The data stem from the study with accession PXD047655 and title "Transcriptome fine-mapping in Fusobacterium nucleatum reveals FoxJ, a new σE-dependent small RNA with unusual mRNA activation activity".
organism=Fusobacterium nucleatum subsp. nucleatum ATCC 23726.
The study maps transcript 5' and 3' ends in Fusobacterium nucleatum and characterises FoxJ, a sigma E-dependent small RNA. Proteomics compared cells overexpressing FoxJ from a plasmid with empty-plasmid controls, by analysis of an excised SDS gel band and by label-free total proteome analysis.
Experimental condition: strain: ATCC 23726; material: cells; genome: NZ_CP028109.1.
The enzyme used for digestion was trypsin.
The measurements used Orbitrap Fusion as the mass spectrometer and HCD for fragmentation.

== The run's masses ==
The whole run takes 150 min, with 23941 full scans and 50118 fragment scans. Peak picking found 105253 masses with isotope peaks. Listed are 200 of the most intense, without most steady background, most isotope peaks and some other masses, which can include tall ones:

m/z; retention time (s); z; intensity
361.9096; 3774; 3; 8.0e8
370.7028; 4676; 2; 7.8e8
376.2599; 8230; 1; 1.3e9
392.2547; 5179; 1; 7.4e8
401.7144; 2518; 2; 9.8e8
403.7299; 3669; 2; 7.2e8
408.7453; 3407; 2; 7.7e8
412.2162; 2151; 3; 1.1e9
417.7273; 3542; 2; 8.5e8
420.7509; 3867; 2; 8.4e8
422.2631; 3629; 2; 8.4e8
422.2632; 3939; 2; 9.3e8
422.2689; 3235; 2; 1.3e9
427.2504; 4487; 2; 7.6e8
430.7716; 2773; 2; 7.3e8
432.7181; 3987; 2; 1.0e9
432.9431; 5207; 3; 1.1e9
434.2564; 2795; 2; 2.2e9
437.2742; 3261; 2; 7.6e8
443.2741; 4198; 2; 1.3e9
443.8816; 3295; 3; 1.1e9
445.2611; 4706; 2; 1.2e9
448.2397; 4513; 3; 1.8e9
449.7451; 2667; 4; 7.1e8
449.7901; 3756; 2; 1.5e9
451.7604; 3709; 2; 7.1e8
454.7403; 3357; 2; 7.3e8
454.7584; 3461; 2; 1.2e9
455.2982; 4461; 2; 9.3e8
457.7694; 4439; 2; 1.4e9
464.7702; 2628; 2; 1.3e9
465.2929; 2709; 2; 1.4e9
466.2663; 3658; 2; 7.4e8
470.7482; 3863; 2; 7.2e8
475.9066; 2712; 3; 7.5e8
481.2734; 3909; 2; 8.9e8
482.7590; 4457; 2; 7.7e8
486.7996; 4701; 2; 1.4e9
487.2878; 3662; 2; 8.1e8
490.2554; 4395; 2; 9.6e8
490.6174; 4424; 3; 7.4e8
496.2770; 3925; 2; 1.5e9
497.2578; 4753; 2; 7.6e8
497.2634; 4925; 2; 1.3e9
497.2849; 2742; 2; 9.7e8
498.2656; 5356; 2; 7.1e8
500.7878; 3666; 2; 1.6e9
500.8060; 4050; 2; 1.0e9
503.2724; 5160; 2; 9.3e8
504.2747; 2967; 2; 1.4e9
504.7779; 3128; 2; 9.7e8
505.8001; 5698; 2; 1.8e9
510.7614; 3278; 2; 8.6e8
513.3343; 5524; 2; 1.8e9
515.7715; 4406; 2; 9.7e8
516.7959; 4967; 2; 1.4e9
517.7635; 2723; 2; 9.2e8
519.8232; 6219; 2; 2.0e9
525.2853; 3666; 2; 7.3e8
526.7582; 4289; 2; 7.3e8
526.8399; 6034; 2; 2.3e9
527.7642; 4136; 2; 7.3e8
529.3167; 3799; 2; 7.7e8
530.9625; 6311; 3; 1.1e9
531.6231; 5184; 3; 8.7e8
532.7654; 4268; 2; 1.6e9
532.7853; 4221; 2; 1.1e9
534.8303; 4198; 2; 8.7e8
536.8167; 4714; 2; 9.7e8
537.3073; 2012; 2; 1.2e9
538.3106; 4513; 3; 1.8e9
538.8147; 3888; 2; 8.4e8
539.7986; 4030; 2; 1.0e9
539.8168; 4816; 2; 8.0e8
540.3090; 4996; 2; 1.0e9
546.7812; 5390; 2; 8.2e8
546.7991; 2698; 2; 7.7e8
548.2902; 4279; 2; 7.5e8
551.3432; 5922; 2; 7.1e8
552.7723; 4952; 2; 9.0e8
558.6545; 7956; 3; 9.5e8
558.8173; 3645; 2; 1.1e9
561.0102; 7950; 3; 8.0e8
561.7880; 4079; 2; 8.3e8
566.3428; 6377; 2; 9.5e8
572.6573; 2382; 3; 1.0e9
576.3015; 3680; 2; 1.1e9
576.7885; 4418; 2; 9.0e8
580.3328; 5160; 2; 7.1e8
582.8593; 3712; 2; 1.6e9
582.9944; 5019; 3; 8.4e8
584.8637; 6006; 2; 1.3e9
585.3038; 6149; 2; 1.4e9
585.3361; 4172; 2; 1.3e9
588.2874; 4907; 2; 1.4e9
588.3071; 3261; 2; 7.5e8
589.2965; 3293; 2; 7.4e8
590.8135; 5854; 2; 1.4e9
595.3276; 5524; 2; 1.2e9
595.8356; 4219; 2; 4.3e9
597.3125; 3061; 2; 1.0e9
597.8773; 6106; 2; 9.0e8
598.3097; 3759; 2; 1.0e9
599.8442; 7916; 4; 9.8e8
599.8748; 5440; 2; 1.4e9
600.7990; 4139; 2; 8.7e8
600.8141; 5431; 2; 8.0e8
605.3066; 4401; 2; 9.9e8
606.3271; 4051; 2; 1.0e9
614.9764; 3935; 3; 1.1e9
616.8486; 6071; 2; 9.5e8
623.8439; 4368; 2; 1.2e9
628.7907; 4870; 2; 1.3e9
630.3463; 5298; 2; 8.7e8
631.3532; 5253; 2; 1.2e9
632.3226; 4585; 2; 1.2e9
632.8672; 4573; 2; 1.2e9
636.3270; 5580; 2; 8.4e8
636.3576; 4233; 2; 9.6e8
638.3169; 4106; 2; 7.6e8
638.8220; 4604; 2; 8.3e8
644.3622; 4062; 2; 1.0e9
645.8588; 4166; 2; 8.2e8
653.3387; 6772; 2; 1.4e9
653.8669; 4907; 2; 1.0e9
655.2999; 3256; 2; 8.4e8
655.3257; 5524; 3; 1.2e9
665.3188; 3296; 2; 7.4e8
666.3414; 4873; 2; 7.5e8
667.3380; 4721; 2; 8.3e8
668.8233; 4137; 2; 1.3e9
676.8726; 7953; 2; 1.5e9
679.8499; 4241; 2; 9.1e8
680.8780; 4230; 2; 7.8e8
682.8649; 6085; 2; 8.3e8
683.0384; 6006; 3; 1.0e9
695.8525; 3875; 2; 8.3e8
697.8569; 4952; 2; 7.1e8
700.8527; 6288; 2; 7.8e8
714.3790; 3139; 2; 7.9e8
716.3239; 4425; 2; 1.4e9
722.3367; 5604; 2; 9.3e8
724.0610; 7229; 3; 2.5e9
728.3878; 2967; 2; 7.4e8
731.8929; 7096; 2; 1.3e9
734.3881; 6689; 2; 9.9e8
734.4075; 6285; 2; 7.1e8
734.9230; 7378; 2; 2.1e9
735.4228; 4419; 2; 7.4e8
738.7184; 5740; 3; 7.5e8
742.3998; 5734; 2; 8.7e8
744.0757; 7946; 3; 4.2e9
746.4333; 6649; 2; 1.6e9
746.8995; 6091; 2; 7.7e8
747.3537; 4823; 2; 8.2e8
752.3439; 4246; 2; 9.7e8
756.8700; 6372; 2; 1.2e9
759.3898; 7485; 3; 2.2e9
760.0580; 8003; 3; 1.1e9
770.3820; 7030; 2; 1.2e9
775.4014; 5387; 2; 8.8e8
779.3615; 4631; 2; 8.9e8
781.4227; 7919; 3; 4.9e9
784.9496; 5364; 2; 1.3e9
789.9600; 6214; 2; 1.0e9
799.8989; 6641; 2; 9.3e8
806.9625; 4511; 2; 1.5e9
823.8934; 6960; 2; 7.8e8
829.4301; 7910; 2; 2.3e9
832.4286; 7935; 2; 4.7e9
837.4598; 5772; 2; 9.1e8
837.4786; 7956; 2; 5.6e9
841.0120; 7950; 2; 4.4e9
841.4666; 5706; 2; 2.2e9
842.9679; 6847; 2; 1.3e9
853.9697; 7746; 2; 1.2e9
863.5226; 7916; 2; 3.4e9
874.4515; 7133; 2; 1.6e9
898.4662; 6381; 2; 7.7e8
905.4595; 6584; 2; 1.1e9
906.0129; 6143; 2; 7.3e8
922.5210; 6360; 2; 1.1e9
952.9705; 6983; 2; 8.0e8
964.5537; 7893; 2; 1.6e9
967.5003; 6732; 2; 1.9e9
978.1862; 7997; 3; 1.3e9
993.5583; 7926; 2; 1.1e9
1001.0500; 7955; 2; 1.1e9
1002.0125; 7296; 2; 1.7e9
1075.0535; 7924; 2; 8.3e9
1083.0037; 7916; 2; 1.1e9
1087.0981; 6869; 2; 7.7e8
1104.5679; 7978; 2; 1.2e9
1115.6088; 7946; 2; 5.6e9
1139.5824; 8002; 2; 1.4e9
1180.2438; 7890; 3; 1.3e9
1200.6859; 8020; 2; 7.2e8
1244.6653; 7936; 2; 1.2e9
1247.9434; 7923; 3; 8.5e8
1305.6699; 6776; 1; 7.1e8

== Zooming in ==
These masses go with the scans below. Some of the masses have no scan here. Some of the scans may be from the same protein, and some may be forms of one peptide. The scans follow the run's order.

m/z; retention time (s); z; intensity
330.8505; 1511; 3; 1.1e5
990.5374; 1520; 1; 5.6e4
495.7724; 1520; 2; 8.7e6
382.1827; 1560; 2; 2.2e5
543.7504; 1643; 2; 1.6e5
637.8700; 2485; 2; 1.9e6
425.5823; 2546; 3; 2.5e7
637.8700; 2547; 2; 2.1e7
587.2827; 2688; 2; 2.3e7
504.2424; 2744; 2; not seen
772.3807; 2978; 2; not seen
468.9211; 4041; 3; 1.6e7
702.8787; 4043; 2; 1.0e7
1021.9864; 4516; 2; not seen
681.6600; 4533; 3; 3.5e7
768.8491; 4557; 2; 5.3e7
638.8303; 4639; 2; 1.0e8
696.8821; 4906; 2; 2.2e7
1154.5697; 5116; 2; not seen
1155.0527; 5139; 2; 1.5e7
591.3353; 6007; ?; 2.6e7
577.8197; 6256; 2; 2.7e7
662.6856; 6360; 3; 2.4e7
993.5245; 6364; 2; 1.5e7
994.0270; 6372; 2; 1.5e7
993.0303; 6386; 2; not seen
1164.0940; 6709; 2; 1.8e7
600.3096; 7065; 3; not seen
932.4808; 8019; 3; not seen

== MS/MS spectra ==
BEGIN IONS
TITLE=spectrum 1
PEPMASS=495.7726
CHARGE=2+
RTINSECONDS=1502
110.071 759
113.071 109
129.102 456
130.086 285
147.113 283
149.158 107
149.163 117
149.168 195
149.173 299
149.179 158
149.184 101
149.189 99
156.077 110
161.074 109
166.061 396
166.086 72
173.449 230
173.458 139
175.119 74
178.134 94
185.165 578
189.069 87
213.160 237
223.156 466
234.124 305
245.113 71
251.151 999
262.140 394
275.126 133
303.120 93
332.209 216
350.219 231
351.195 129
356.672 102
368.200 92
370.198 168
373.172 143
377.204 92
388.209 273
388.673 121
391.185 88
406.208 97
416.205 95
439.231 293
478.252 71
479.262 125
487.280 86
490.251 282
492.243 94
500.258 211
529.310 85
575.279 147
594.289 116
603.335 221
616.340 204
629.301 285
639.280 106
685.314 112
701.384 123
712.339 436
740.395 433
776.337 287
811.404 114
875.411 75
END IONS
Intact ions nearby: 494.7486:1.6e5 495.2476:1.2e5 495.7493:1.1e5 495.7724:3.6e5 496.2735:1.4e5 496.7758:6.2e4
Peptide call: LHHLVEDK [near certain]
Source protein: DNA-directed RNA polymerase subunit beta (rpoB, Q8RHI6)
Assigned peaks: H immonium at 110.071, y1-H2O+ at 129.102, y1-NH3+ at 130.086, y1+ at 147.113, a2+ at 223.156, y2-NH3+ at 245.113, b2+ at 251.151, y2+ at 262.140, internal-HLV at 350.219, b3-H2O+ at 370.198, y3-H2O+ at 373.172, b3+ at 388.209, y3+ at 391.185, y7++ at 439.231, internal-HLVE at 479.262, internal-HHLV at 487.280, y4+ at 490.251, y5+ at 603.335, y6+ at 740.395
Looks chimeric with: IVM[+15.9949]ESTRH, 2+, precursor 494.75. Ions: y1+ at 156.077, b2+ at 213.160, y4+ at 500.258, y5+ at 629.301, y6+ at 776.337, y7+ at 875.411

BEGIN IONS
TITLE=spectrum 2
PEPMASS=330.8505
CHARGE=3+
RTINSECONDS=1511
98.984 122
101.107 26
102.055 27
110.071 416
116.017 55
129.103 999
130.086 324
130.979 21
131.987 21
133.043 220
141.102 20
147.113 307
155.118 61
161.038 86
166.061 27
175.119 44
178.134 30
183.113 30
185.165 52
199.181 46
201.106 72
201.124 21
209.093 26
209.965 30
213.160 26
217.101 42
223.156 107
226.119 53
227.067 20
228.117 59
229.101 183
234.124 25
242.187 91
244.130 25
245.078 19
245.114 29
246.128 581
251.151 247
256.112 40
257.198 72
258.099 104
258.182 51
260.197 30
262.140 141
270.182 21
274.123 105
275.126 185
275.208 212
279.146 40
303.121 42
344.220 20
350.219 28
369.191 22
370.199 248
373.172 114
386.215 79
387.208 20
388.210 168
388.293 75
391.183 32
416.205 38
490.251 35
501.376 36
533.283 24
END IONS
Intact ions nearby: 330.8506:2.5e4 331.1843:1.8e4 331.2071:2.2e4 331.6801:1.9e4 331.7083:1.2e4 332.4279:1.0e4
The same neutral mass as scan 1, at another charge and at about the same time. Shared peaks include scan 1's b2+, b3+, y1+, y2+, y3+ and y4+.
Peptide call: LHHLVEDK [near certain]
Source protein: DNA-directed RNA polymerase subunit beta (rpoB, Q8RHI6)
Assigned peaks: K immonium at 101.107, E immonium at 102.055, H immonium at 110.071, y1-H2O+ at 129.103, y1-NH3+ at 130.086, y1+ at 147.113, a2+ at 223.156, y2-H2O+ at 244.130, y2-NH3+ at 245.114, b2+ at 251.151, y2+ at 262.140, internal-HLV at 350.219, b3-H2O+ at 370.199, y3-H2O+ at 373.172, b3+ at 388.210, y3+ at 391.183, y4+ at 490.251

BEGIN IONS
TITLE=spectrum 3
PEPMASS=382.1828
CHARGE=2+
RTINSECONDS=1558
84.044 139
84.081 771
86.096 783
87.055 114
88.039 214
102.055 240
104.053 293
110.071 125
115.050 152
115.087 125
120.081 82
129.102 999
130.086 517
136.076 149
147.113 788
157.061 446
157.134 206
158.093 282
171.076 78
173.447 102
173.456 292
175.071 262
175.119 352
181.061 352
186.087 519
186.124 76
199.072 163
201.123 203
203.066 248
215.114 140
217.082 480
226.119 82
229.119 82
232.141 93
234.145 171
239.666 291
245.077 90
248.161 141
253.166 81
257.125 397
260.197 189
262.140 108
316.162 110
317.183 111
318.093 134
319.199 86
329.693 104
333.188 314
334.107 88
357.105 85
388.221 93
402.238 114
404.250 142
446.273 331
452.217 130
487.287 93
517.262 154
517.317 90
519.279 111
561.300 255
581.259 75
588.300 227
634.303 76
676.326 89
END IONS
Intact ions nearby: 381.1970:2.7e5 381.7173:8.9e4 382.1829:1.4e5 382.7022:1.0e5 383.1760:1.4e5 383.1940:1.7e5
Peptide call: SDDITGR [near certain]
Source protein: DNA-directed RNA polymerase subunit beta (rpoB, Q8RHI6)
Assigned peaks: L/I immonium at 86.096, D immonium at 88.039, y1-NH3+ at 158.093, a2+ at 175.071, y1+ at 175.119, b2+ at 203.066, y2-NH3+ at 215.114, y2+ at 232.141, y3-NH3+ at 316.162, b3+ at 318.093, y3+ at 333.188, y4+ at 446.273, y5+ at 561.300, y6+ at 676.326

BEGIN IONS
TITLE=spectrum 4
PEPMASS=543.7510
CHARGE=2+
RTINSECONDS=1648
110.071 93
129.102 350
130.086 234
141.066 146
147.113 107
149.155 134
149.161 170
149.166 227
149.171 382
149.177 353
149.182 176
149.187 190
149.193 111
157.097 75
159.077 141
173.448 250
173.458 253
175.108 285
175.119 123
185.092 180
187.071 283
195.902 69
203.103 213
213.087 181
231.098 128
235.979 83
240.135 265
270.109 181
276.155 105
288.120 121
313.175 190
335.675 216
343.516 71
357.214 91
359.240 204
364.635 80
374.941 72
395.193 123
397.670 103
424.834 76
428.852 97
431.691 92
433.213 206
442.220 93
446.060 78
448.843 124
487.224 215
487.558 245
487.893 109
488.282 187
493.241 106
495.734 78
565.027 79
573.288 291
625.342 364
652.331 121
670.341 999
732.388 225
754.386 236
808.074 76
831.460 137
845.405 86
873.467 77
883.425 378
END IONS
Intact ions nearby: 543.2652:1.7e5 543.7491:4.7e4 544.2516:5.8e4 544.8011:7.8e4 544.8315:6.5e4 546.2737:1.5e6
Peptide call: GETEPPAEEK [near certain]
Source protein: DNA-directed RNA polymerase subunit beta (rpoB, Q8RHI6)
Assigned peaks: y1-H2O+ at 129.102, y1-NH3+ at 130.086, y1+ at 147.113, a2+ at 159.077, b2+ at 187.071, b3-H2O+ at 270.109, y2+ at 276.155, b3+ at 288.120, y6++ at 335.675, internal-EPPA at 395.193, y5+ at 573.288, y6-H2O+ at 652.331, y6+ at 670.341

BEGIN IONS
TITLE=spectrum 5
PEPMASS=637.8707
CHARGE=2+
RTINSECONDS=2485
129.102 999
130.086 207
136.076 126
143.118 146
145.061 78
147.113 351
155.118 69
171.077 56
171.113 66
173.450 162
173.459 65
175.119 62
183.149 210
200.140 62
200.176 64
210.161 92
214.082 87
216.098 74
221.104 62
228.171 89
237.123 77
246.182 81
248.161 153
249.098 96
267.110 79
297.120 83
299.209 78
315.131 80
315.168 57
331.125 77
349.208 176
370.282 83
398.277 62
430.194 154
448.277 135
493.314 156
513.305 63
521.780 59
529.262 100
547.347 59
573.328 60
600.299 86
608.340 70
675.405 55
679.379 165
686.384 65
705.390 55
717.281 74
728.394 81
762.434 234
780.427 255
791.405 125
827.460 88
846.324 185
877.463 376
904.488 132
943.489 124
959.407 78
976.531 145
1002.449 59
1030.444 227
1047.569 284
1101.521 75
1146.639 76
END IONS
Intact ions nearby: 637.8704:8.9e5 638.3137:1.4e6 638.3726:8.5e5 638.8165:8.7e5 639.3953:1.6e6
Peptide call: KVAVDSGAVVTTK [near certain]
Source protein: DNA-directed RNA polymerase subunit beta (rpoB, Q8RHI6)
Assigned peaks: y1-H2O+ at 129.102, y1-NH3+ at 130.086, y1+ at 147.113, a2+ at 200.176, b2-H2O+ at 210.161, internal-SGA at 216.098, b2+ at 228.171, y2+ at 248.161, b3+ at 299.209, internal-SGAV at 315.168, internal-DSGA at 331.125, y3+ at 349.208, a4+ at 370.282, b4+ at 398.277, y4+ at 448.277, b5+ at 513.305, y5+ at 547.347, y7+ at 675.405, b8+ at 728.394, y8+ at 762.434, b9+ at 827.460, y9+ at 877.463, y10+ at 976.531, y11+ at 1047.569, y12+ at 1146.639

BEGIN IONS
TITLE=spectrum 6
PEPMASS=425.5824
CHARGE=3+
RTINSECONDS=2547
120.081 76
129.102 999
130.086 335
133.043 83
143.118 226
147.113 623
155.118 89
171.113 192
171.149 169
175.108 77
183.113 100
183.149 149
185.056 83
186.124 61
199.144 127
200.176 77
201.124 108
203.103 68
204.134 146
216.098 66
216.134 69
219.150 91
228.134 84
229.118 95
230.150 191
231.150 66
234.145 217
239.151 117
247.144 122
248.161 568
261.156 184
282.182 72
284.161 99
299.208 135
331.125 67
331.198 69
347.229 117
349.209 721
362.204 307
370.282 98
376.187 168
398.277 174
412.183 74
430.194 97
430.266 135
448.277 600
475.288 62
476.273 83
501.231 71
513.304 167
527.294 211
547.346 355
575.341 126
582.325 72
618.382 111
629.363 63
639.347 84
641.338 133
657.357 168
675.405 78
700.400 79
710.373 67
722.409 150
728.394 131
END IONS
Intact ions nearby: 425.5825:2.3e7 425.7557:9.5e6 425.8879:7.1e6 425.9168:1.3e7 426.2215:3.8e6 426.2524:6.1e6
The same neutral mass as scan 5, at another charge. Recurring here: scan 5's b5+, b8+, y1+, y2+, y3+, y4+, y5+ and y7+.
Peptide call: KVAVDSGAVVTTK [near certain]
Source protein: DNA-directed RNA polymerase subunit beta (rpoB, Q8RHI6)
Assigned peaks: y1-H2O+ at 129.102, y1-NH3+ at 130.086, internal-VA-CO at 143.118, y1+ at 147.113, internal-VA at 171.113, internal-VV-CO at 171.149, y3++ at 175.108, internal-VT-H2O at 183.113, internal-VV at 199.144, a2+ at 200.176, internal-VT at 201.124, internal-TT at 203.103, internal-SGA at 216.098, internal-GAV at 228.134, y2-H2O+ at 230.150, y2+ at 248.161, b3-NH3+ at 282.182, b3+ at 299.208, internal-DSGA at 331.125, y3-H2O+ at 331.198, y3+ at 349.209, a4+ at 370.282, b4+ at 398.277, y4-H2O+ at 430.266, y4+ at 448.277, b5+ at 513.304, y5+ at 547.346, b6-H2O+ at 582.325, y6+ at 618.382, a7+ at 629.363, b7-H2O+ at 639.347, b7+ at 657.357, y7+ at 675.405, a8+ at 700.400, b8+ at 728.394

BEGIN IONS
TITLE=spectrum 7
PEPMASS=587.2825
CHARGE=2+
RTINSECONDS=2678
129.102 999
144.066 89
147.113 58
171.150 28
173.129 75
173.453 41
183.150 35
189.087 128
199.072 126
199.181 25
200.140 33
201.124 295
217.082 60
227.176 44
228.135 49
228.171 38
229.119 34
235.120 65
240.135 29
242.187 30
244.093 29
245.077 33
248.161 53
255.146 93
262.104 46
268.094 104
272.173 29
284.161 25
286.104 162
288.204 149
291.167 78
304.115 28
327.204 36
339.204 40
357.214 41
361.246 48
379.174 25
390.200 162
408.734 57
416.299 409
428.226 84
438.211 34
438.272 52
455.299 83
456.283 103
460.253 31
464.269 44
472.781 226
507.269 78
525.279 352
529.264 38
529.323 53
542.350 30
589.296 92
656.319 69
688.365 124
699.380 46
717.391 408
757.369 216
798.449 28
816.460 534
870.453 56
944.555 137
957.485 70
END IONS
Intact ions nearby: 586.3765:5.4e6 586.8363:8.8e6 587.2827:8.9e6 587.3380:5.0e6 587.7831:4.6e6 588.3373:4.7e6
Peptide call: DTSLTMPHGSK [near certain]
Source protein: DNA-directed RNA polymerase subunit beta (rpoB, Q8RHI6)
Assigned peaks: y1-H2O+ at 129.102, y1+ at 147.113, a2+ at 189.087, b2-H2O+ at 199.072, b2+ at 217.082, b3-H2O+ at 286.104, y3+ at 291.167, b3+ at 304.115, internal-PHGS at 379.174, y4+ at 428.226, y5-H2O+ at 507.269, y5+ at 525.279, y6+ at 656.319, y7+ at 757.369, y8+ at 870.453, y9+ at 957.485
Looks chimeric with: DIKVEGDLRK, 2+, precursor 586.84. Ions: b2+ at 229.119, b3+ at 357.214, y3+ at 416.299, b4+ at 456.283, y6+ at 717.391, y7+ at 816.460, y8+ at 944.555

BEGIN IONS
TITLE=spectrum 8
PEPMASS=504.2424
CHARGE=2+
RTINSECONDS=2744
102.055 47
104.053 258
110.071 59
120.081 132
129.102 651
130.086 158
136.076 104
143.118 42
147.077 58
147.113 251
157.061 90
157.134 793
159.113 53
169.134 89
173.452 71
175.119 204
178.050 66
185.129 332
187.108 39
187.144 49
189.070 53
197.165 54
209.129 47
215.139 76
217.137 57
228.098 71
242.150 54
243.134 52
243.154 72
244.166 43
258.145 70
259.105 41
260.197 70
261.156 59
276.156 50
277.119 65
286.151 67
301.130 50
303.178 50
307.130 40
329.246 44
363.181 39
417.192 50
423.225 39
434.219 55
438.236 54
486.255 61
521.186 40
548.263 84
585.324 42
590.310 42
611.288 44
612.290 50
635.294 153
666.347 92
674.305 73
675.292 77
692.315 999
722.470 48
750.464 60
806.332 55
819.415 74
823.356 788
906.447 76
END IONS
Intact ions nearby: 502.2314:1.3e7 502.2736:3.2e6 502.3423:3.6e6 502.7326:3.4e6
Peptide call: ALMGSNMQR [near certain]
Source protein: DNA-directed RNA polymerase subunit beta (rpoB, Q8RHI6)
Assigned peaks: M immonium at 104.053, a2+ at 157.134, y1+ at 175.119, b2+ at 185.129, internal-MG at 189.070, internal-GSN at 259.105, y2-NH3+ at 286.151, y2+ at 303.178, y3-NH3+ at 417.192, y3+ at 434.219, y4+ at 548.263, y5+ at 635.294, y6-H2O+ at 674.305, y6-NH3+ at 675.292, y6+ at 692.315, y7-NH3+ at 806.332, y7+ at 823.356

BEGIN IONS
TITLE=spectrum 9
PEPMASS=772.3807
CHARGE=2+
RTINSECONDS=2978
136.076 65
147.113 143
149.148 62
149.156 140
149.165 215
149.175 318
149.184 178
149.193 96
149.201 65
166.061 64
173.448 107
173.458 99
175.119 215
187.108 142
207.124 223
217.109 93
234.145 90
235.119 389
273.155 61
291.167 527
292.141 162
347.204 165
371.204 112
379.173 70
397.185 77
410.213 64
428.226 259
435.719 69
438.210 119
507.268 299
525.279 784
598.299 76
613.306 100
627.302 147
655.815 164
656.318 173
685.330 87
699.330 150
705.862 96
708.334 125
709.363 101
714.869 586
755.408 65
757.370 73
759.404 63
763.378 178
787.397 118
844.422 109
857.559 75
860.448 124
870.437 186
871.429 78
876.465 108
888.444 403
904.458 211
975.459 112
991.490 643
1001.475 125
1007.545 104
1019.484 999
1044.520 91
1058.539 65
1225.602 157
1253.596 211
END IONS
Compared with scan 7, the neutral mass is about 370.20 Da heavier. The peaks in common include scan 7's y1+, y3+, y4+, y5+, y6+ and y7+.
Peptide call: DVRDTSLTMPHGSK [near certain]
Source protein: DNA-directed RNA polymerase subunit beta (rpoB, Q8RHI6)
Assigned peaks: y1+ at 147.113, a2+ at 187.108, internal-PH-CO at 207.124, y2+ at 234.145, internal-PH at 235.119, y3-H2O+ at 273.155, y3+ at 291.167, internal-PHG at 292.141, b3+ at 371.204, internal-PHGS at 379.173, y4-H2O+ at 410.213, y4+ at 428.226, b8-H2O++ at 435.719, y5-H2O+ at 507.268, y5+ at 525.279, b11++ at 627.302, b12++ at 655.815, y6+ at 656.318, b13++ at 699.330, y13-H2O++ at 705.862, y13++ at 714.869, y7+ at 757.370, a7+ at 759.404, precursor-H2O++ at 763.378, b7+ at 787.397, a8+ at 860.448, b8+ at 888.444, a9+ at 991.490, b9-H2O+ at 1001.475, b9+ at 1019.484, y10+ at 1058.539, a11+ at 1225.602, b11+ at 1253.596

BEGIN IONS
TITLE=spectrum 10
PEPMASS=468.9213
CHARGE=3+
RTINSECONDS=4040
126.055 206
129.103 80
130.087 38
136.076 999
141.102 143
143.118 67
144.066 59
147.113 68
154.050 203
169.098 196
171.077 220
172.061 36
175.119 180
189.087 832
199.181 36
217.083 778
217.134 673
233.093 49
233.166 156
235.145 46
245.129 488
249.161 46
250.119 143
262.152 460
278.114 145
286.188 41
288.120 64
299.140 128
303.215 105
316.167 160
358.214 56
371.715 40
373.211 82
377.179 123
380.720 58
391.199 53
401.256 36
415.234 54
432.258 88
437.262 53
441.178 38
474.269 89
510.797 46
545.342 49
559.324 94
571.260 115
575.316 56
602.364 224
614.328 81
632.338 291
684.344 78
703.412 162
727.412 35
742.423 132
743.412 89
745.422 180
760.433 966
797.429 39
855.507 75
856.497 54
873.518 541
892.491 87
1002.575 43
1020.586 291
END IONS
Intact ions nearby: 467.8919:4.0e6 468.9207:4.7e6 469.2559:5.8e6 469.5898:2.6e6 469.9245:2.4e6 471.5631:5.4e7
Peptide call: SEAPFIGTGLERK [near certain]
Source protein: DNA-directed RNA polymerase subunit beta (rpoB, Q8RHI6)
Assigned peaks: y1-H2O+ at 129.103, y1-NH3+ at 130.087, internal-AP-CO at 141.102, y1+ at 147.113, internal-AP at 169.098, a2+ at 189.087, b2+ at 217.083, internal-PF-CO at 217.134, internal-PF at 245.129, y2-NH3+ at 286.188, b3+ at 288.120, y2+ at 303.215, internal-APF at 316.167, internal-PFI at 358.214, y7-H2O++ at 371.715, y7++ at 380.720, y3-NH3+ at 415.234, y3+ at 432.258, y8++ at 437.262, y9++ at 510.797, y4+ at 545.342, y10++ at 559.324, y5+ at 602.364, y6+ at 703.412, y7-H2O+ at 742.423, y7-NH3+ at 743.412, y7+ at 760.433, y8-H2O+ at 855.507, y8-NH3+ at 856.497, y8+ at 873.518, y9-H2O+ at 1002.575, y9+ at 1020.586

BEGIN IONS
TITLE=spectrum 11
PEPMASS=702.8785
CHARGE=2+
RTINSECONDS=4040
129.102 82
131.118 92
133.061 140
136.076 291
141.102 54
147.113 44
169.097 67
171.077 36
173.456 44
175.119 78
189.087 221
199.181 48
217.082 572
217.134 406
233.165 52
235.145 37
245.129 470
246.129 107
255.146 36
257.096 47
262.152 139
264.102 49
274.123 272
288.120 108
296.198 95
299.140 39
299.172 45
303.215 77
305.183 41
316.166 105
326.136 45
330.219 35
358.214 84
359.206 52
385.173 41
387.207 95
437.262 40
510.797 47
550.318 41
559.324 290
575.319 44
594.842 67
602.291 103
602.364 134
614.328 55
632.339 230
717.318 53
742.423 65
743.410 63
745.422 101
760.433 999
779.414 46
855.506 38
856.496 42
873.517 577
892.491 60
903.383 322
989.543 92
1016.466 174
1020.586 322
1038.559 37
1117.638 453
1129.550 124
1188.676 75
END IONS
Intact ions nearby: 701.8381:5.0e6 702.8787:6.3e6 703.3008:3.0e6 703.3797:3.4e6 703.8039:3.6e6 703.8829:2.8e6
The same neutral mass as scan 10, in a different charge state and at about the same time. Recurring here: that scan's y2+, y5+, y7+, y8+, y8++, y9+, y9++ and y10++.
Peptide call: SEAPFIGTGLERK [near certain]
Source protein: DNA-directed RNA polymerase subunit beta (rpoB, Q8RHI6)
Assigned peaks: y1-H2O+ at 129.102, internal-AP-CO at 141.102, y1+ at 147.113, internal-AP at 169.097, a2+ at 189.087, b2+ at 217.082, internal-PF-CO at 217.134, internal-PF at 245.129, b3+ at 288.120, y2+ at 303.215, internal-APF at 316.166, internal-PFI at 358.214, b4+ at 385.173, y8++ at 437.262, y9++ at 510.797, y10-H2O++ at 550.318, y10++ at 559.324, y11++ at 594.842, y5+ at 602.364, y7-H2O+ at 742.423, y7-NH3+ at 743.410, y7+ at 760.433, y8-H2O+ at 855.506, y8-NH3+ at 856.496, y8+ at 873.517, y9+ at 1020.586, y10+ at 1117.638, y11+ at 1188.676

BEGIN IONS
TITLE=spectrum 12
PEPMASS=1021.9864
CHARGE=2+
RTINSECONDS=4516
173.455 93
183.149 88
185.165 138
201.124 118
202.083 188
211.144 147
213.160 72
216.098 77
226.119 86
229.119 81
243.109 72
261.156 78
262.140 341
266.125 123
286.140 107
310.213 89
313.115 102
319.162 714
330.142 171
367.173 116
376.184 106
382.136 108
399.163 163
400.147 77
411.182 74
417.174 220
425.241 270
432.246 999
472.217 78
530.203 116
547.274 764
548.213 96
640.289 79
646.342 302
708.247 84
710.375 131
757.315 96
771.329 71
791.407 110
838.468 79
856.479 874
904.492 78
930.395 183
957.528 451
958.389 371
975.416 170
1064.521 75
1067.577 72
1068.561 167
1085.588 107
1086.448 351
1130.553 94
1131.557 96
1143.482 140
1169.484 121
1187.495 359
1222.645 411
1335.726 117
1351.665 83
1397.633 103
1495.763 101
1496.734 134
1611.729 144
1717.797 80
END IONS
Peptide call: SNQSMC[+57.0215]LHQTPLVDLGDK [near certain]
Source protein: DNA-directed RNA polymerase subunit beta (rpoB, Q8RHI6)
Assigned peaks: internal-PL-CO at 183.149, internal-LV-CO at 185.165, internal-DL-CO at 201.124, b2+ at 202.083, internal-PL at 211.144, internal-LV at 213.160, internal-QS at 216.098, internal-DL at 229.119, internal-NQ at 243.109, y2+ at 262.140, internal-HQ at 266.125, internal-DLG at 286.140, internal-PLV at 310.213, b3-NH3+ at 313.115, y3+ at 319.162, b3+ at 330.142, internal-HQT at 367.173, b4-H2O+ at 399.163, b4-NH3+ at 400.147, internal-C[+57.0215]LH at 411.182, b4+ at 417.174, internal-PLVD at 425.241, y4+ at 432.246, b5-H2O+ at 530.203, y5+ at 547.274, b5+ at 548.213, y6+ at 646.342, b6+ at 708.247, y8-H2O+ at 838.468, y8+ at 856.479, a8+ at 930.395, y9+ at 957.528, b8+ at 958.389, y10-H2O+ at 1067.577, y10-NH3+ at 1068.561, y10+ at 1085.588, b9+ at 1086.448, b10-H2O+ at 1169.484, b10+ at 1187.495, y11+ at 1222.645, y12+ at 1335.726, b12+ at 1397.633, y13+ at 1495.763, b14+ at 1611.729

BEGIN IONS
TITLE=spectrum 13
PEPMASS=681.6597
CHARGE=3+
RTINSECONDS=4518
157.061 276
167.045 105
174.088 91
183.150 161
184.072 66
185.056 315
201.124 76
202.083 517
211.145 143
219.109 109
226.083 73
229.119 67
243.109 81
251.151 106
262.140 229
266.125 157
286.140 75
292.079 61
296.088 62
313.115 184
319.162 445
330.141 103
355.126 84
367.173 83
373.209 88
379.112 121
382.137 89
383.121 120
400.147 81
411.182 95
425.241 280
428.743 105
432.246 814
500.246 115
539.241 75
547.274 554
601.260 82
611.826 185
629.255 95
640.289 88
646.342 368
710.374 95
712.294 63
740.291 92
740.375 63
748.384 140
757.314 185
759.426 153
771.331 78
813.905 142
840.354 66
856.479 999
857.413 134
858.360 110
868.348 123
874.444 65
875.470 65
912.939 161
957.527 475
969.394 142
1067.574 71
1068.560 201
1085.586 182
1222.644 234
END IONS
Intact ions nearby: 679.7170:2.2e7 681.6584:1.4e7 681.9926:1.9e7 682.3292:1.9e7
The same neutral mass as scan 12, in a different charge state and at about the same time. The peaks in common include that scan's y3+, y4+, y5+, y6+, y8+, y9+, y10+ and y11+.
Peptide call: SNQSMC[+57.0215]LHQTPLVDLGDK [near certain]
Source protein: DNA-directed RNA polymerase subunit beta (rpoB, Q8RHI6)
Assigned peaks: a2+ at 174.088, internal-PL-CO at 183.150, b2-H2O+ at 184.072, b2-NH3+ at 185.056, internal-DL-CO at 201.124, b2+ at 202.083, internal-PL at 211.145, internal-DL at 229.119, internal-NQ at 243.109, internal-LH at 251.151, y2+ at 262.140, internal-HQ at 266.125, internal-DLG at 286.140, internal-MC[+57.0215] at 292.079, b3-NH3+ at 313.115, y3+ at 319.162, b3+ at 330.141, internal-HQT at 367.173, internal-SMC[+57.0215] at 379.112, b4-NH3+ at 400.147, internal-C[+57.0215]LH at 411.182, internal-PLVD at 425.241, y8++ at 428.743, y4+ at 432.246, internal-C[+57.0215]LHQ at 539.241, y5+ at 547.274, y11++ at 611.826, y6+ at 646.342, y13++ at 748.384, y7+ at 759.426, y14++ at 813.905, y8+ at 856.479, y15++ at 857.413, y16-NH3++ at 912.939, y9+ at 957.527, y10-H2O+ at 1067.574, y10-NH3+ at 1068.560, y10+ at 1085.586, y11+ at 1222.644

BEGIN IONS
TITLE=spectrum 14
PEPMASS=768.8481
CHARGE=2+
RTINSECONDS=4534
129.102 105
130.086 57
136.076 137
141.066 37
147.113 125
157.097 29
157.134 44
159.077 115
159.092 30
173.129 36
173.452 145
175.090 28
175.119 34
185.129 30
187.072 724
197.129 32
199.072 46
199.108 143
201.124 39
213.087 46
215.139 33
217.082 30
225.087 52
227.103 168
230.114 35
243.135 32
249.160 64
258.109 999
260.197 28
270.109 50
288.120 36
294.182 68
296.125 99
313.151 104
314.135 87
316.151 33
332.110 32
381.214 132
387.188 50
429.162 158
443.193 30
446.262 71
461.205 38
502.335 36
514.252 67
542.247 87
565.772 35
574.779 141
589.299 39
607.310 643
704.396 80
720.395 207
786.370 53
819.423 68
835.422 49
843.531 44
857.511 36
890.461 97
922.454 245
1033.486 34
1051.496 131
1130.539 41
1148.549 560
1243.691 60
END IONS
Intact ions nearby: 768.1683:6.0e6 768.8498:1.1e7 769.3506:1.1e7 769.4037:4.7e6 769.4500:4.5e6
Peptide call: GEAMPESDLPESFK [near certain]
Source protein: DNA-directed RNA polymerase subunit beta (rpoB, Q8RHI6)
Assigned peaks: y1-H2O+ at 129.102, y1-NH3+ at 130.086, y1+ at 147.113, a2+ at 159.077, b2+ at 187.072, internal-ES-H2O at 199.072, internal-PE-CO at 199.108, internal-ES at 217.082, internal-PE at 227.103, a3+ at 230.114, b3+ at 258.109, y2+ at 294.182, internal-PES-H2O at 296.125, internal-PES at 314.135, internal-SDL at 316.151, internal-ESD at 332.110, y3+ at 381.214, internal-PESD at 429.162, internal-PESF at 461.205, internal-PESDL at 542.247, y10-H2O++ at 565.772, y10++ at 574.779, y5-H2O+ at 589.299, y5+ at 607.310, y6+ at 720.395, y7+ at 835.422, y8+ at 922.454, y9-H2O+ at 1033.486, y9+ at 1051.496, y10-H2O+ at 1130.539, y10+ at 1148.549

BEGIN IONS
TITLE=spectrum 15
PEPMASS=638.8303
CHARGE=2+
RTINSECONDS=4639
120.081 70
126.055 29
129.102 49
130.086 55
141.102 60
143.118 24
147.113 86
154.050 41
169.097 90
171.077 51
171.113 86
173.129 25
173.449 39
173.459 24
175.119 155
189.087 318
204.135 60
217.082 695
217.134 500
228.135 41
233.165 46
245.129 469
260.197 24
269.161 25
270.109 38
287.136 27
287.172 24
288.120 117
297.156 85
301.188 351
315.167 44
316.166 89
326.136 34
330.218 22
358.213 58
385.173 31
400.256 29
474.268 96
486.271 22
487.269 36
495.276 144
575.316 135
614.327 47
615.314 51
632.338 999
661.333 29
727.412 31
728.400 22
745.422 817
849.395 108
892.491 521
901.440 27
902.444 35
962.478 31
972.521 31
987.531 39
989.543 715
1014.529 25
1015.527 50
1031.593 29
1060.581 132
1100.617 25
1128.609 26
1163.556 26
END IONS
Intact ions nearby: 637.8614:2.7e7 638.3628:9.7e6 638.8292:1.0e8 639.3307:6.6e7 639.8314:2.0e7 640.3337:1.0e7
Against scan 10, this peptide measures about 128.10 Da lighter. Shared peaks include scan 10's b2+ and b3+. Shifted by that mass: that scan's y2+ to 175.119 (y1+ here), y5+ to 474.268 (y4+ here), y6+ to 575.316 (y5+ here), y7+ to 632.338 (y6+ here), y8+ to 745.422 (y7+ here).
Peptide call: SEAPFIGTGLER [near certain]
Source protein: DNA-directed RNA polymerase subunit beta (rpoB, Q8RHI6)
Assigned peaks: F immonium at 120.081, internal-AP-CO at 141.102, internal-IG-CO at 143.118, internal-AP at 169.097, internal-IG at 171.113, y1+ at 175.119, a2+ at 189.087, b2+ at 217.082, internal-PF-CO at 217.134, internal-PF at 245.129, b3-H2O+ at 270.109, y2-NH3+ at 287.136, b3+ at 288.120, internal-APF at 316.166, internal-PFI at 358.213, b4+ at 385.173, y4+ at 474.268, y9-H2O++ at 486.271, y9++ at 495.276, y5+ at 575.316, y6-H2O+ at 614.327, y6-NH3+ at 615.314, y6+ at 632.338, y7-H2O+ at 727.412, y7-NH3+ at 728.400, y7+ at 745.422, y8+ at 892.491, y9-NH3+ at 972.521, y9+ at 989.543, y10+ at 1060.581

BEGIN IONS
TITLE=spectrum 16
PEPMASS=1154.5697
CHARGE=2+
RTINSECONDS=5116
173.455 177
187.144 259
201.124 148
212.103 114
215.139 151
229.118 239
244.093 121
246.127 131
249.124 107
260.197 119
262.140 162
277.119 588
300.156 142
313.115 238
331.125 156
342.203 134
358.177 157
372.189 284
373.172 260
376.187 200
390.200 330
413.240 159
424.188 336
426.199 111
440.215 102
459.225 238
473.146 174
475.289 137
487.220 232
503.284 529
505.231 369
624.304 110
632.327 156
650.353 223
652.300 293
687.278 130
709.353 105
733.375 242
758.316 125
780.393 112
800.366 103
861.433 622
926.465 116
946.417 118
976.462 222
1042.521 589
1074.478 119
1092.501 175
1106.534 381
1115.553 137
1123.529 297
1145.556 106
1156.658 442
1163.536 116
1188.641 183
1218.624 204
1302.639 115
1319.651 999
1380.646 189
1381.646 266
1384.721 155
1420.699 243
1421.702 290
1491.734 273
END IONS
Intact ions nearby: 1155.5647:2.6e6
Peptide call: TLNGGTC[+57.0215]IATPVFDGATEEQVK [very likely]
Source protein: DNA-directed RNA polymerase subunit beta (rpoB, Q8RHI6)
Assigned peaks: a2+ at 187.144, b2+ at 215.139, internal-DGA at 244.093, b5-NH3+ at 426.199, internal-PVFD at 459.225, y4+ at 503.284, y5+ at 632.327, b7-NH3+ at 687.278, y6+ at 733.375, b8-NH3+ at 800.366, y8+ at 861.433, y9+ at 976.462, y10+ at 1123.529, precursor-H2O++ at 1145.556, y12+ at 1319.651, y13+ at 1420.699, y13+ 13C at 1421.702, y14+ at 1491.734

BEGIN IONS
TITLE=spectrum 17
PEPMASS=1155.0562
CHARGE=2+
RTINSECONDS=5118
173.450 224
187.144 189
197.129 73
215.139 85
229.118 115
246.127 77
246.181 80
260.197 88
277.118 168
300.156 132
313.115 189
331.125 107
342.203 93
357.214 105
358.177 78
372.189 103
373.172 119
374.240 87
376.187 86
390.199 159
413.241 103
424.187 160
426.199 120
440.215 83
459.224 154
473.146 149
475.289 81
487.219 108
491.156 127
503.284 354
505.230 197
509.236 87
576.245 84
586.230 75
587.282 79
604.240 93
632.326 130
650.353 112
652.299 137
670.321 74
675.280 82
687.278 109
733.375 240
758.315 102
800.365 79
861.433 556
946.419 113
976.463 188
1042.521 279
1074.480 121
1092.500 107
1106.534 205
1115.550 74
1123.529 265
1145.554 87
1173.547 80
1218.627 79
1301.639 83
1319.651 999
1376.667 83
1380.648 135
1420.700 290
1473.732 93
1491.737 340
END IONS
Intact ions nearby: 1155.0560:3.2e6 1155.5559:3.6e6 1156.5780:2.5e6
Relative to scan 16, the neutral mass is about 0.97 Da heavier. The peaks in common include that scan's y5+, y6+, y8+, y9+, y10+, y12+, y13+ and y14+.
Peptide call: TLN[+0.9840]GGTC[+57.0215]IATPVFDGATEEQVK [very likely]
Source protein: DNA-directed RNA polymerase subunit beta (rpoB, Q8RHI6)
Assigned peaks: a2+ at 187.144, b2-H2O+ at 197.129, b2+ at 215.139, internal-LN[+0.9840] at 229.118, y2+ at 246.181, internal-N[+0.9840]GGT at 331.125, y3-NH3+ at 357.214, y3+ at 374.240, b5-H2O+ at 426.199, internal-PVFD at 459.224, y4+ at 503.284, internal-PVFDGA at 587.282, y5+ at 632.326, b7-H2O+ at 687.278, y6+ at 733.375, b8-H2O+ at 800.365, y8+ at 861.433, y9+ at 976.463, y10+ at 1123.529, y12-H2O+ at 1301.639, y12+ at 1319.651, y13+ at 1420.700, y14-H2O+ at 1473.732, y14+ at 1491.737

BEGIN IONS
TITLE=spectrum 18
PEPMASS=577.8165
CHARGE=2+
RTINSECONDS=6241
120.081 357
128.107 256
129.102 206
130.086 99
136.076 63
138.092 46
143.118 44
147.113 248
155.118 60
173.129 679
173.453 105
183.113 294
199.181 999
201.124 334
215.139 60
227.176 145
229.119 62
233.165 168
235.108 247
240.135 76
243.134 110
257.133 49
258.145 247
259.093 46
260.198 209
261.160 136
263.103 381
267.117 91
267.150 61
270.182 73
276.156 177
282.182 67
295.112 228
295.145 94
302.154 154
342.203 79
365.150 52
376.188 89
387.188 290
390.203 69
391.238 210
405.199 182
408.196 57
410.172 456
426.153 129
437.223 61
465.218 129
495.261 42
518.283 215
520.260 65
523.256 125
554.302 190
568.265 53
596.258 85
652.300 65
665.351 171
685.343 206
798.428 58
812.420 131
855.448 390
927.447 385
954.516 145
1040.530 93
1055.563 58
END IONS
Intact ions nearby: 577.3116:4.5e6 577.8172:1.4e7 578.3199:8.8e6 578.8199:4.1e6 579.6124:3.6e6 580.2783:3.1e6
Peptide call: VTVGIMYMLK [very likely]
Source protein: DNA-directed RNA polymerase subunit beta (rpoB, Q8RHI6)
Assigned peaks: y1-H2O+ at 129.102, y1-NH3+ at 130.086, Y immonium at 136.076, y1+ at 147.113, a2+ at 173.129, b2-H2O+ at 183.113, b2+ at 201.124, internal-TVG-H2O at 240.135, internal-TVG at 258.145, y2+ at 260.198, internal-VGI at 270.182, b3-H2O+ at 282.182, internal-GIM at 302.154, y3+ at 391.238, internal-IMY at 408.196, internal-MYM at 426.153, internal-GIMY at 465.218, y4+ at 554.302, y5+ at 685.343, y6+ at 798.428, y7+ at 855.448, y8+ at 954.516, y9+ at 1055.563
Looks chimeric with: IIDFFLEEK, 2+, precursor 577.31. Ions: b2+ at 227.176, y2+ at 276.156, b3+ at 342.203, y3+ at 405.199, y4+ at 518.283, y5+ at 665.351, y6+ at 812.420, y7+ at 927.447, y8+ at 1040.530

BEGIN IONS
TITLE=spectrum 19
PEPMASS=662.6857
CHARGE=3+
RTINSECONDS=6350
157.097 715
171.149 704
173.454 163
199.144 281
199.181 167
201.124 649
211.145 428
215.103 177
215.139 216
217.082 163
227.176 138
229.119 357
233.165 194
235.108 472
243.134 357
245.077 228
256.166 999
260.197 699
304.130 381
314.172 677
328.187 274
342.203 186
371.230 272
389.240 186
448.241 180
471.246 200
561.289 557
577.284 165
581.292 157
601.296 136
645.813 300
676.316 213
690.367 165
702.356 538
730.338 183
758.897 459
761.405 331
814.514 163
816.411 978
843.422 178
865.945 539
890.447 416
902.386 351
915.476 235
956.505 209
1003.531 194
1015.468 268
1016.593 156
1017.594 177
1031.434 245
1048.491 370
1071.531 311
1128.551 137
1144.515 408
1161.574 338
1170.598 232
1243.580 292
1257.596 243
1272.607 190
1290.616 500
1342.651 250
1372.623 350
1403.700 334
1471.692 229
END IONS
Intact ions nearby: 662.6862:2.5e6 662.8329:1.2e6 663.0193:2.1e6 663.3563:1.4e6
Peptide call: GVVVDILELSREN[+0.9840]GDELK [near certain]
Source protein: DNA-directed RNA polymerase subunit beta (rpoB, Q8RHI6)
Assigned peaks: b2+ at 157.097, internal-VV-CO at 171.149, internal-VV at 199.144, internal-IL-CO at 199.181, internal-LS at 201.124, internal-VD at 215.103, internal-LE-CO at 215.139, internal-EN[+0.9840]-CO at 217.082, internal-IL at 227.176, internal-DI at 229.119, internal-LE at 243.134, internal-EN[+0.9840] at 245.077, b3+ at 256.166, y2+ at 260.197, internal-VVD at 314.172, internal-VDI at 328.187, internal-DIL at 342.203, y3-H2O+ at 371.230, y3+ at 389.240, internal-DILE at 471.246, y5+ at 561.289, y10++ at 581.292, y11++ at 645.813, y6+ at 676.316, y12++ at 702.356, y13++ at 758.897, y14++ at 816.411, y15++ at 865.945, y16++ at 915.476, y17-NH3++ at 956.505, y9+ at 1048.491, y10+ at 1161.574, y11-H2O+ at 1272.607, y11+ at 1290.616, y12+ at 1403.700

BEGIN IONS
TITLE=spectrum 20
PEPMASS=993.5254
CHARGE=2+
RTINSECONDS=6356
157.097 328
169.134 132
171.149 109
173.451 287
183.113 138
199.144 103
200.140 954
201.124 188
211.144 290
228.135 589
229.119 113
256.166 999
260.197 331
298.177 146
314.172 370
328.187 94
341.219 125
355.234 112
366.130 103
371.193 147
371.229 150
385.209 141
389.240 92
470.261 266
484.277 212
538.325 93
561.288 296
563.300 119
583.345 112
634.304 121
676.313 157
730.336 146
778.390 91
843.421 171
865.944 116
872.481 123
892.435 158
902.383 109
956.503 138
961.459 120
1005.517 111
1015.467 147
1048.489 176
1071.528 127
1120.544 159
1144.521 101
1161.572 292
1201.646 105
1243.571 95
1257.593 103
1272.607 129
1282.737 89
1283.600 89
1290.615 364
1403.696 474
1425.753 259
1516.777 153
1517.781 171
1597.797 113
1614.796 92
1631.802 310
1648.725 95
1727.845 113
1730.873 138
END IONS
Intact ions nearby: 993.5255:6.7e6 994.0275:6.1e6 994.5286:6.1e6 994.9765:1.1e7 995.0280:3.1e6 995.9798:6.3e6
The same neutral mass as scan 19, in a different charge state and at about the same time. The peaks in common include scan 19's y3+, y5+, y6+, y9+, y10+, y11+, y12+ and y15++.
Peptide call: GVVVDILELSREN[+0.9840]GDELK [near certain]
Source protein: DNA-directed RNA polymerase subunit beta (rpoB, Q8RHI6)
Assigned peaks: b2+ at 157.097, internal-VV-CO at 171.149, internal-LS-H2O at 183.113, internal-VV at 199.144, internal-LS at 201.124, internal-DI at 229.119, b3+ at 256.166, y2+ at 260.197, internal-VVD at 314.172, internal-VDI at 328.187, b4+ at 355.234, y3-H2O+ at 371.229, y3+ at 389.240, b5+ at 470.261, y5+ at 561.288, b6+ at 583.345, y6+ at 676.313, y15++ at 865.944, y17-NH3++ at 956.503, y8+ at 961.459, y9+ at 1048.489, y10+ at 1161.572, y11-H2O+ at 1272.607, y11+ at 1290.615, y12+ at 1403.696, b13+ at 1425.753, y13+ at 1516.777, y13+ 13C at 1517.781, b15+ at 1597.797, y14-NH3+ at 1614.796, y14+ at 1631.802, y15+ at 1730.873

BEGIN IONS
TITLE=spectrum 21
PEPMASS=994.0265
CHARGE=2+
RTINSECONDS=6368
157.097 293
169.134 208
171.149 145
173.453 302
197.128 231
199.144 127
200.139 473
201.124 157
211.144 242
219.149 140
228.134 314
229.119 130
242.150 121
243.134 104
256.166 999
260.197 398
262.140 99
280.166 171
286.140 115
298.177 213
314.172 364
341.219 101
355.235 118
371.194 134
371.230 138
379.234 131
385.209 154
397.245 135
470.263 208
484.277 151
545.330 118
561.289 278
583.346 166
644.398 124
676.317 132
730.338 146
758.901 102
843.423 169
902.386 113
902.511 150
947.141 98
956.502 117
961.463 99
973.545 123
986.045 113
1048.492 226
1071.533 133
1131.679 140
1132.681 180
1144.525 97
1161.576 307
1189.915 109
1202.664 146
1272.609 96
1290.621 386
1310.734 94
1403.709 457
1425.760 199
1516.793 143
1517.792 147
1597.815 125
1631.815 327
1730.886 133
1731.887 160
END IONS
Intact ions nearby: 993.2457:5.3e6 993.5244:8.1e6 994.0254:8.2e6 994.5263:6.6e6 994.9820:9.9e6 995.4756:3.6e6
Peptide call: GVVVDILELSREN[+0.9840]GDELK at M+1 [likely]
Source protein: DNA-directed RNA polymerase subunit beta (rpoB, Q8RHI6), if the peptide is right
Assigned peaks: b2+ at 157.097, internal-VV-CO at 171.149, internal-VV at 199.144, internal-LS at 201.124, internal-DI at 229.119, internal-LE at 243.134, b3+ at 256.166, y2+ at 260.197, internal-VVD at 314.172, b4+ at 355.235, y3-H2O+ at 371.230, b5+ at 470.263, y5+ at 561.289, b6+ at 583.346, y6+ at 676.317, y13++ at 758.901, y17-NH3++ at 956.502, y8+ at 961.463, y9+ at 1048.492, y10+ at 1161.576, y11-H2O+ at 1272.609, y11+ at 1290.621, b12+ at 1310.734, y12+ at 1403.709, b13+ at 1425.760, y13+ at 1516.793, y13+ 13C at 1517.792, b15+ at 1597.815, y14+ at 1631.815, y15+ at 1730.886, y15+ 13C at 1731.887

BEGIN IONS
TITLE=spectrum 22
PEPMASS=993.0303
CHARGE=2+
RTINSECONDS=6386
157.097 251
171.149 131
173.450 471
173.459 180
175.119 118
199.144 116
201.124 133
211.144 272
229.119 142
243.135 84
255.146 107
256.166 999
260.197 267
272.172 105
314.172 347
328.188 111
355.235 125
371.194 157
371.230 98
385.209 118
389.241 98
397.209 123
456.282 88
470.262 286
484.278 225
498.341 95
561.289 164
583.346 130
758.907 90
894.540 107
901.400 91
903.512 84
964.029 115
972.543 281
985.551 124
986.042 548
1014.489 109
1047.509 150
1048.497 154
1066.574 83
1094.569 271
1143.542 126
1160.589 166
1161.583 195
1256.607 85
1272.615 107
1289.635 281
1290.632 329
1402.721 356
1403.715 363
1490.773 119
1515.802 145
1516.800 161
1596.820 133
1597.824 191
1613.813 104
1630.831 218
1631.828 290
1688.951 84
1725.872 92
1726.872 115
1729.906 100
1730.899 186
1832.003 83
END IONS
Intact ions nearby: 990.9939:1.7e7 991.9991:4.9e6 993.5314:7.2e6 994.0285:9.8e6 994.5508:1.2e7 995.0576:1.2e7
Against scan 19, this peptide measures about 0.99 Da lighter. Recurring here: scan 19's b2+, b3+, y2+, y3+ and y5+. Moved by the same mass: scan 19's y9+ to 1047.509, y10+ to 1160.589, y11+ to 1289.635, y12+ to 1402.721.
Peptide call: GVVVDILELSRENGDELK [near certain]
Source protein: DNA-directed RNA polymerase subunit beta (rpoB, Q8RHI6)
Assigned peaks: b2+ at 157.097, b3+ at 256.166, y2+ at 260.197, internal-VVD at 314.172, internal-VDI at 328.188, b4+ at 355.235, y3-H2O+ at 371.230, y3+ at 389.241, b5+ at 470.262, y5+ at 561.289, b6+ at 583.346, y9+ at 1047.509, y10+ at 1160.589, y10+ 13C at 1161.583, y11-NH3+ at 1272.615, y11+ at 1289.635, y11+ 13C at 1290.632, y12+ at 1402.721, y12+ 13C at 1403.715, y13+ at 1515.802, y13+ 13C at 1516.800, b15+ at 1596.820, b15+ 13C at 1597.824, y14-NH3+ at 1613.813, y14+ at 1630.831, y14+ 13C at 1631.828, b16+ at 1725.872, b16+ 13C at 1726.872, y15+ at 1729.906, y15+ 13C at 1730.899

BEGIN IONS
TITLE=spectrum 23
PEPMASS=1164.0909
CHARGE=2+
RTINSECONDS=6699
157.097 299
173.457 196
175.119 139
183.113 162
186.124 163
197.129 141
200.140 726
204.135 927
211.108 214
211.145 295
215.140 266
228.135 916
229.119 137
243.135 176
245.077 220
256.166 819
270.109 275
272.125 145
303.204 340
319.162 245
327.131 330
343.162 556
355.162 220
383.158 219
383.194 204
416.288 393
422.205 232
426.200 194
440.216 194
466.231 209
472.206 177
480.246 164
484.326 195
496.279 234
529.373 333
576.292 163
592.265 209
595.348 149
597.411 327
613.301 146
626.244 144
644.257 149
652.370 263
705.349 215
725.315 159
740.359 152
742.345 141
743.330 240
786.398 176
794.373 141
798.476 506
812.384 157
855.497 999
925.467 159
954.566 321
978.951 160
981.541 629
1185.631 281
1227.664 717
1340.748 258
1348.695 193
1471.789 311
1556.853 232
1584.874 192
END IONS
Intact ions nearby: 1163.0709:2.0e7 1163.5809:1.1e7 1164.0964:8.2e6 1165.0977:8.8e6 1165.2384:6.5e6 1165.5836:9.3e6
Peptide call: NLDEN[+0.9840]GVIMIGSEVGPGDILVGK [near certain]
Source protein: DNA-directed RNA polymerase subunit beta (rpoB, Q8RHI6)
Assigned peaks: internal-GV at 157.097, y2-H2O+ at 186.124, a2+ at 200.140, y2+ at 204.135, b2-NH3+ at 211.108, b2+ at 228.135, internal-LD at 229.119, internal-DE at 245.077, internal-PGD at 270.109, internal-N[+0.9840]GV at 272.125, y3+ at 303.204, internal-GPGD at 327.131, b3+ at 343.162, internal-EVGP at 383.194, y4+ at 416.288, b4+ at 472.206, internal-PGDIL at 496.279, y5+ at 529.373, internal-PGDILV at 595.348, b6-H2O+ at 626.244, b6+ at 644.257, b7-H2O+ at 725.315, b7+ at 743.330, y8+ at 798.476, y9+ at 855.497, y10+ at 954.566, y13+ at 1227.664, y14+ at 1340.748, y15+ at 1471.789, y16+ at 1584.874

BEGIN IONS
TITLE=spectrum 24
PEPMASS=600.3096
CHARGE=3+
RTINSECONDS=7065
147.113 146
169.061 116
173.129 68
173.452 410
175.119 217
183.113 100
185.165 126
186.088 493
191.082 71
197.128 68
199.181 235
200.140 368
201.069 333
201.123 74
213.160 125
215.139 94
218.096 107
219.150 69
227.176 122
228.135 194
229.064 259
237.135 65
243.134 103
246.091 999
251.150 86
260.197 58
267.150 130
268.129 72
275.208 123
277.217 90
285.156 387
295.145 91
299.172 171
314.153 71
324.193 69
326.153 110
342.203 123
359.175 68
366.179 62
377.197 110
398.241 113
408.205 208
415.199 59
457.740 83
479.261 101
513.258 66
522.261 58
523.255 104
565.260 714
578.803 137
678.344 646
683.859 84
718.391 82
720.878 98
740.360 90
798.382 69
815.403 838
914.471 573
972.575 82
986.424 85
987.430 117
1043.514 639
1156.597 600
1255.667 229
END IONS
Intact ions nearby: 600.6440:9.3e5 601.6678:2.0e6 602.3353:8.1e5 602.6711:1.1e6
Peptide call: MNIGQVLEVHLGMAMR [near certain]
Source protein: DNA-directed RNA polymerase subunit beta (rpoB, Q8RHI6)
Assigned peaks: y1+ at 175.119, internal-VL-CO at 185.165, internal-GQ at 186.088, internal-NI-CO at 200.140, internal-VL at 213.160, internal-LE-CO at 215.139, a2+ at 218.096, internal-NI at 228.135, b2-NH3+ at 229.064, internal-VH at 237.135, internal-LE at 243.134, b2+ at 246.091, internal-HL at 251.150, internal-NIG at 285.156, internal-IGQ at 299.172, internal-VLE-H2O at 324.193, internal-VLE at 342.203, b3+ at 359.175, internal-EVH at 366.179, y3+ at 377.197, internal-IGQV at 398.241, y7++ at 408.205, y8++ at 457.740, internal-LEVH at 479.261, y9-H2O++ at 513.258, y9++ at 522.261, y5+ at 565.260, y10++ at 578.803, y6+ at 678.344, y12-NH3++ at 683.859, y13++ at 720.878, y7-NH3+ at 798.382, y7+ at 815.403, y8+ at 914.471, y9+ at 1043.514, y10+ at 1156.597, y11+ at 1255.667

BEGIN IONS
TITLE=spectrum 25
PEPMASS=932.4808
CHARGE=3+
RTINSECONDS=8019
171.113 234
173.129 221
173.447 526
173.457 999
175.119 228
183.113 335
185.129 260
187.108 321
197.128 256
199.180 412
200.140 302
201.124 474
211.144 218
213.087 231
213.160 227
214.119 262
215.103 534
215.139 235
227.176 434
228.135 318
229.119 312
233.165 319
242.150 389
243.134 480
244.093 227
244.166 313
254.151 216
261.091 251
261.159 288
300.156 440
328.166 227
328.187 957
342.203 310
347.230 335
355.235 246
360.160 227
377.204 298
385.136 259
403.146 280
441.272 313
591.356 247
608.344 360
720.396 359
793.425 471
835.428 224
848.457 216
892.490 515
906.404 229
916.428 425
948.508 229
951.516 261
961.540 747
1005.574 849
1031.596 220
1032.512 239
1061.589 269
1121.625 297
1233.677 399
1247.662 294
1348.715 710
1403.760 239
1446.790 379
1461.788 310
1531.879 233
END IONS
Peptide call: LGEMEVWALEAYGASNILQEMLTVK [very likely]
Source protein: DNA-directed RNA polymerase subunit beta (rpoB, Q8RHI6)
Assigned peaks: b2+ at 171.113, b3+ at 300.156, y3+ at 347.230, y5+ at 591.356, y6+ at 720.396, y7+ at 848.457, b8+ at 916.428, y8+ at 961.540, y13+ at 1403.760

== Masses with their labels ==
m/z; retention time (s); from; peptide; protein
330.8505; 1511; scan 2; LHHLVEDK; rpoB
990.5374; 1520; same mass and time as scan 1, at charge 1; LHHLVEDK; rpoB
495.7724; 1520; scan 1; LHHLVEDK; rpoB
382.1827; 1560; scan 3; SDDITGR; rpoB
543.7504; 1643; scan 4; GETEPPAEEK; rpoB
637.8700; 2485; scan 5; KVAVDSGAVVTTK; rpoB
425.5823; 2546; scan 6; KVAVDSGAVVTTK; rpoB
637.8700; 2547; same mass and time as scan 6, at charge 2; KVAVDSGAVVTTK; rpoB
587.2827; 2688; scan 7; DTSLTMPHGSK; rpoB
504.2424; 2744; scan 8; ALMGSNMQR; rpoB
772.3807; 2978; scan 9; DVRDTSLTMPHGSK; rpoB
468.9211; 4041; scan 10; SEAPFIGTGLERK; rpoB
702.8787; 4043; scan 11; SEAPFIGTGLERK; rpoB
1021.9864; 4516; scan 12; SNQSMC[+57.0215]LHQTPLVDLGDK; rpoB
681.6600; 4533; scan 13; SNQSMC[+57.0215]LHQTPLVDLGDK; rpoB
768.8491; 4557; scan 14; GEAMPESDLPESFK; rpoB
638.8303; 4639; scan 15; SEAPFIGTGLER; rpoB
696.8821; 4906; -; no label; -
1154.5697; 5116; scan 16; TLNGGTC[+57.0215]IATPVFDGATEEQVK; rpoB
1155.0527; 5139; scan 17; TLN[+0.9840]GGTC[+57.0215]IATPVFDGATEEQVK; rpoB
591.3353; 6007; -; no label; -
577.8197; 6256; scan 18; VTVGIMYMLK; rpoB
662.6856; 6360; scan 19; GVVVDILELSREN[+0.9840]GDELK; rpoB
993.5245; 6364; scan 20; GVVVDILELSREN[+0.9840]GDELK; rpoB
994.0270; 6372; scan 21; GVVVDILELSREN[+0.9840]GDELK at M+1 (uncertain); rpoB, if the peptide is right
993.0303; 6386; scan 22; GVVVDILELSRENGDELK; rpoB
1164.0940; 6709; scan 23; NLDEN[+0.9840]GVIMIGSEVGPGDILVGK; rpoB
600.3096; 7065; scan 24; MNIGQVLEVHLGMAMR; rpoB
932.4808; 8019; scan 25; LGEMEVWALEAYGASNILQEMLTVK; rpoB

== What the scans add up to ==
- Scans 1, 2, 3, 4, 5, 6, 7, 8, 9, 10, 11, 12, 13, 14, 15, 16, 17, 18, 19, 20, 22, 23, 24 and 25: 17 peptides of DNA-directed RNA polymerase subunit beta (rpoB, Q8RHI6). These scans cover residues 637-645, 653-677, 710-727, 815-837, 842-851, 863-894, 958-995, 1024-1041, 1069-1100 and 1110-1123 of its 1184 residues. Scan 21 may belong here too.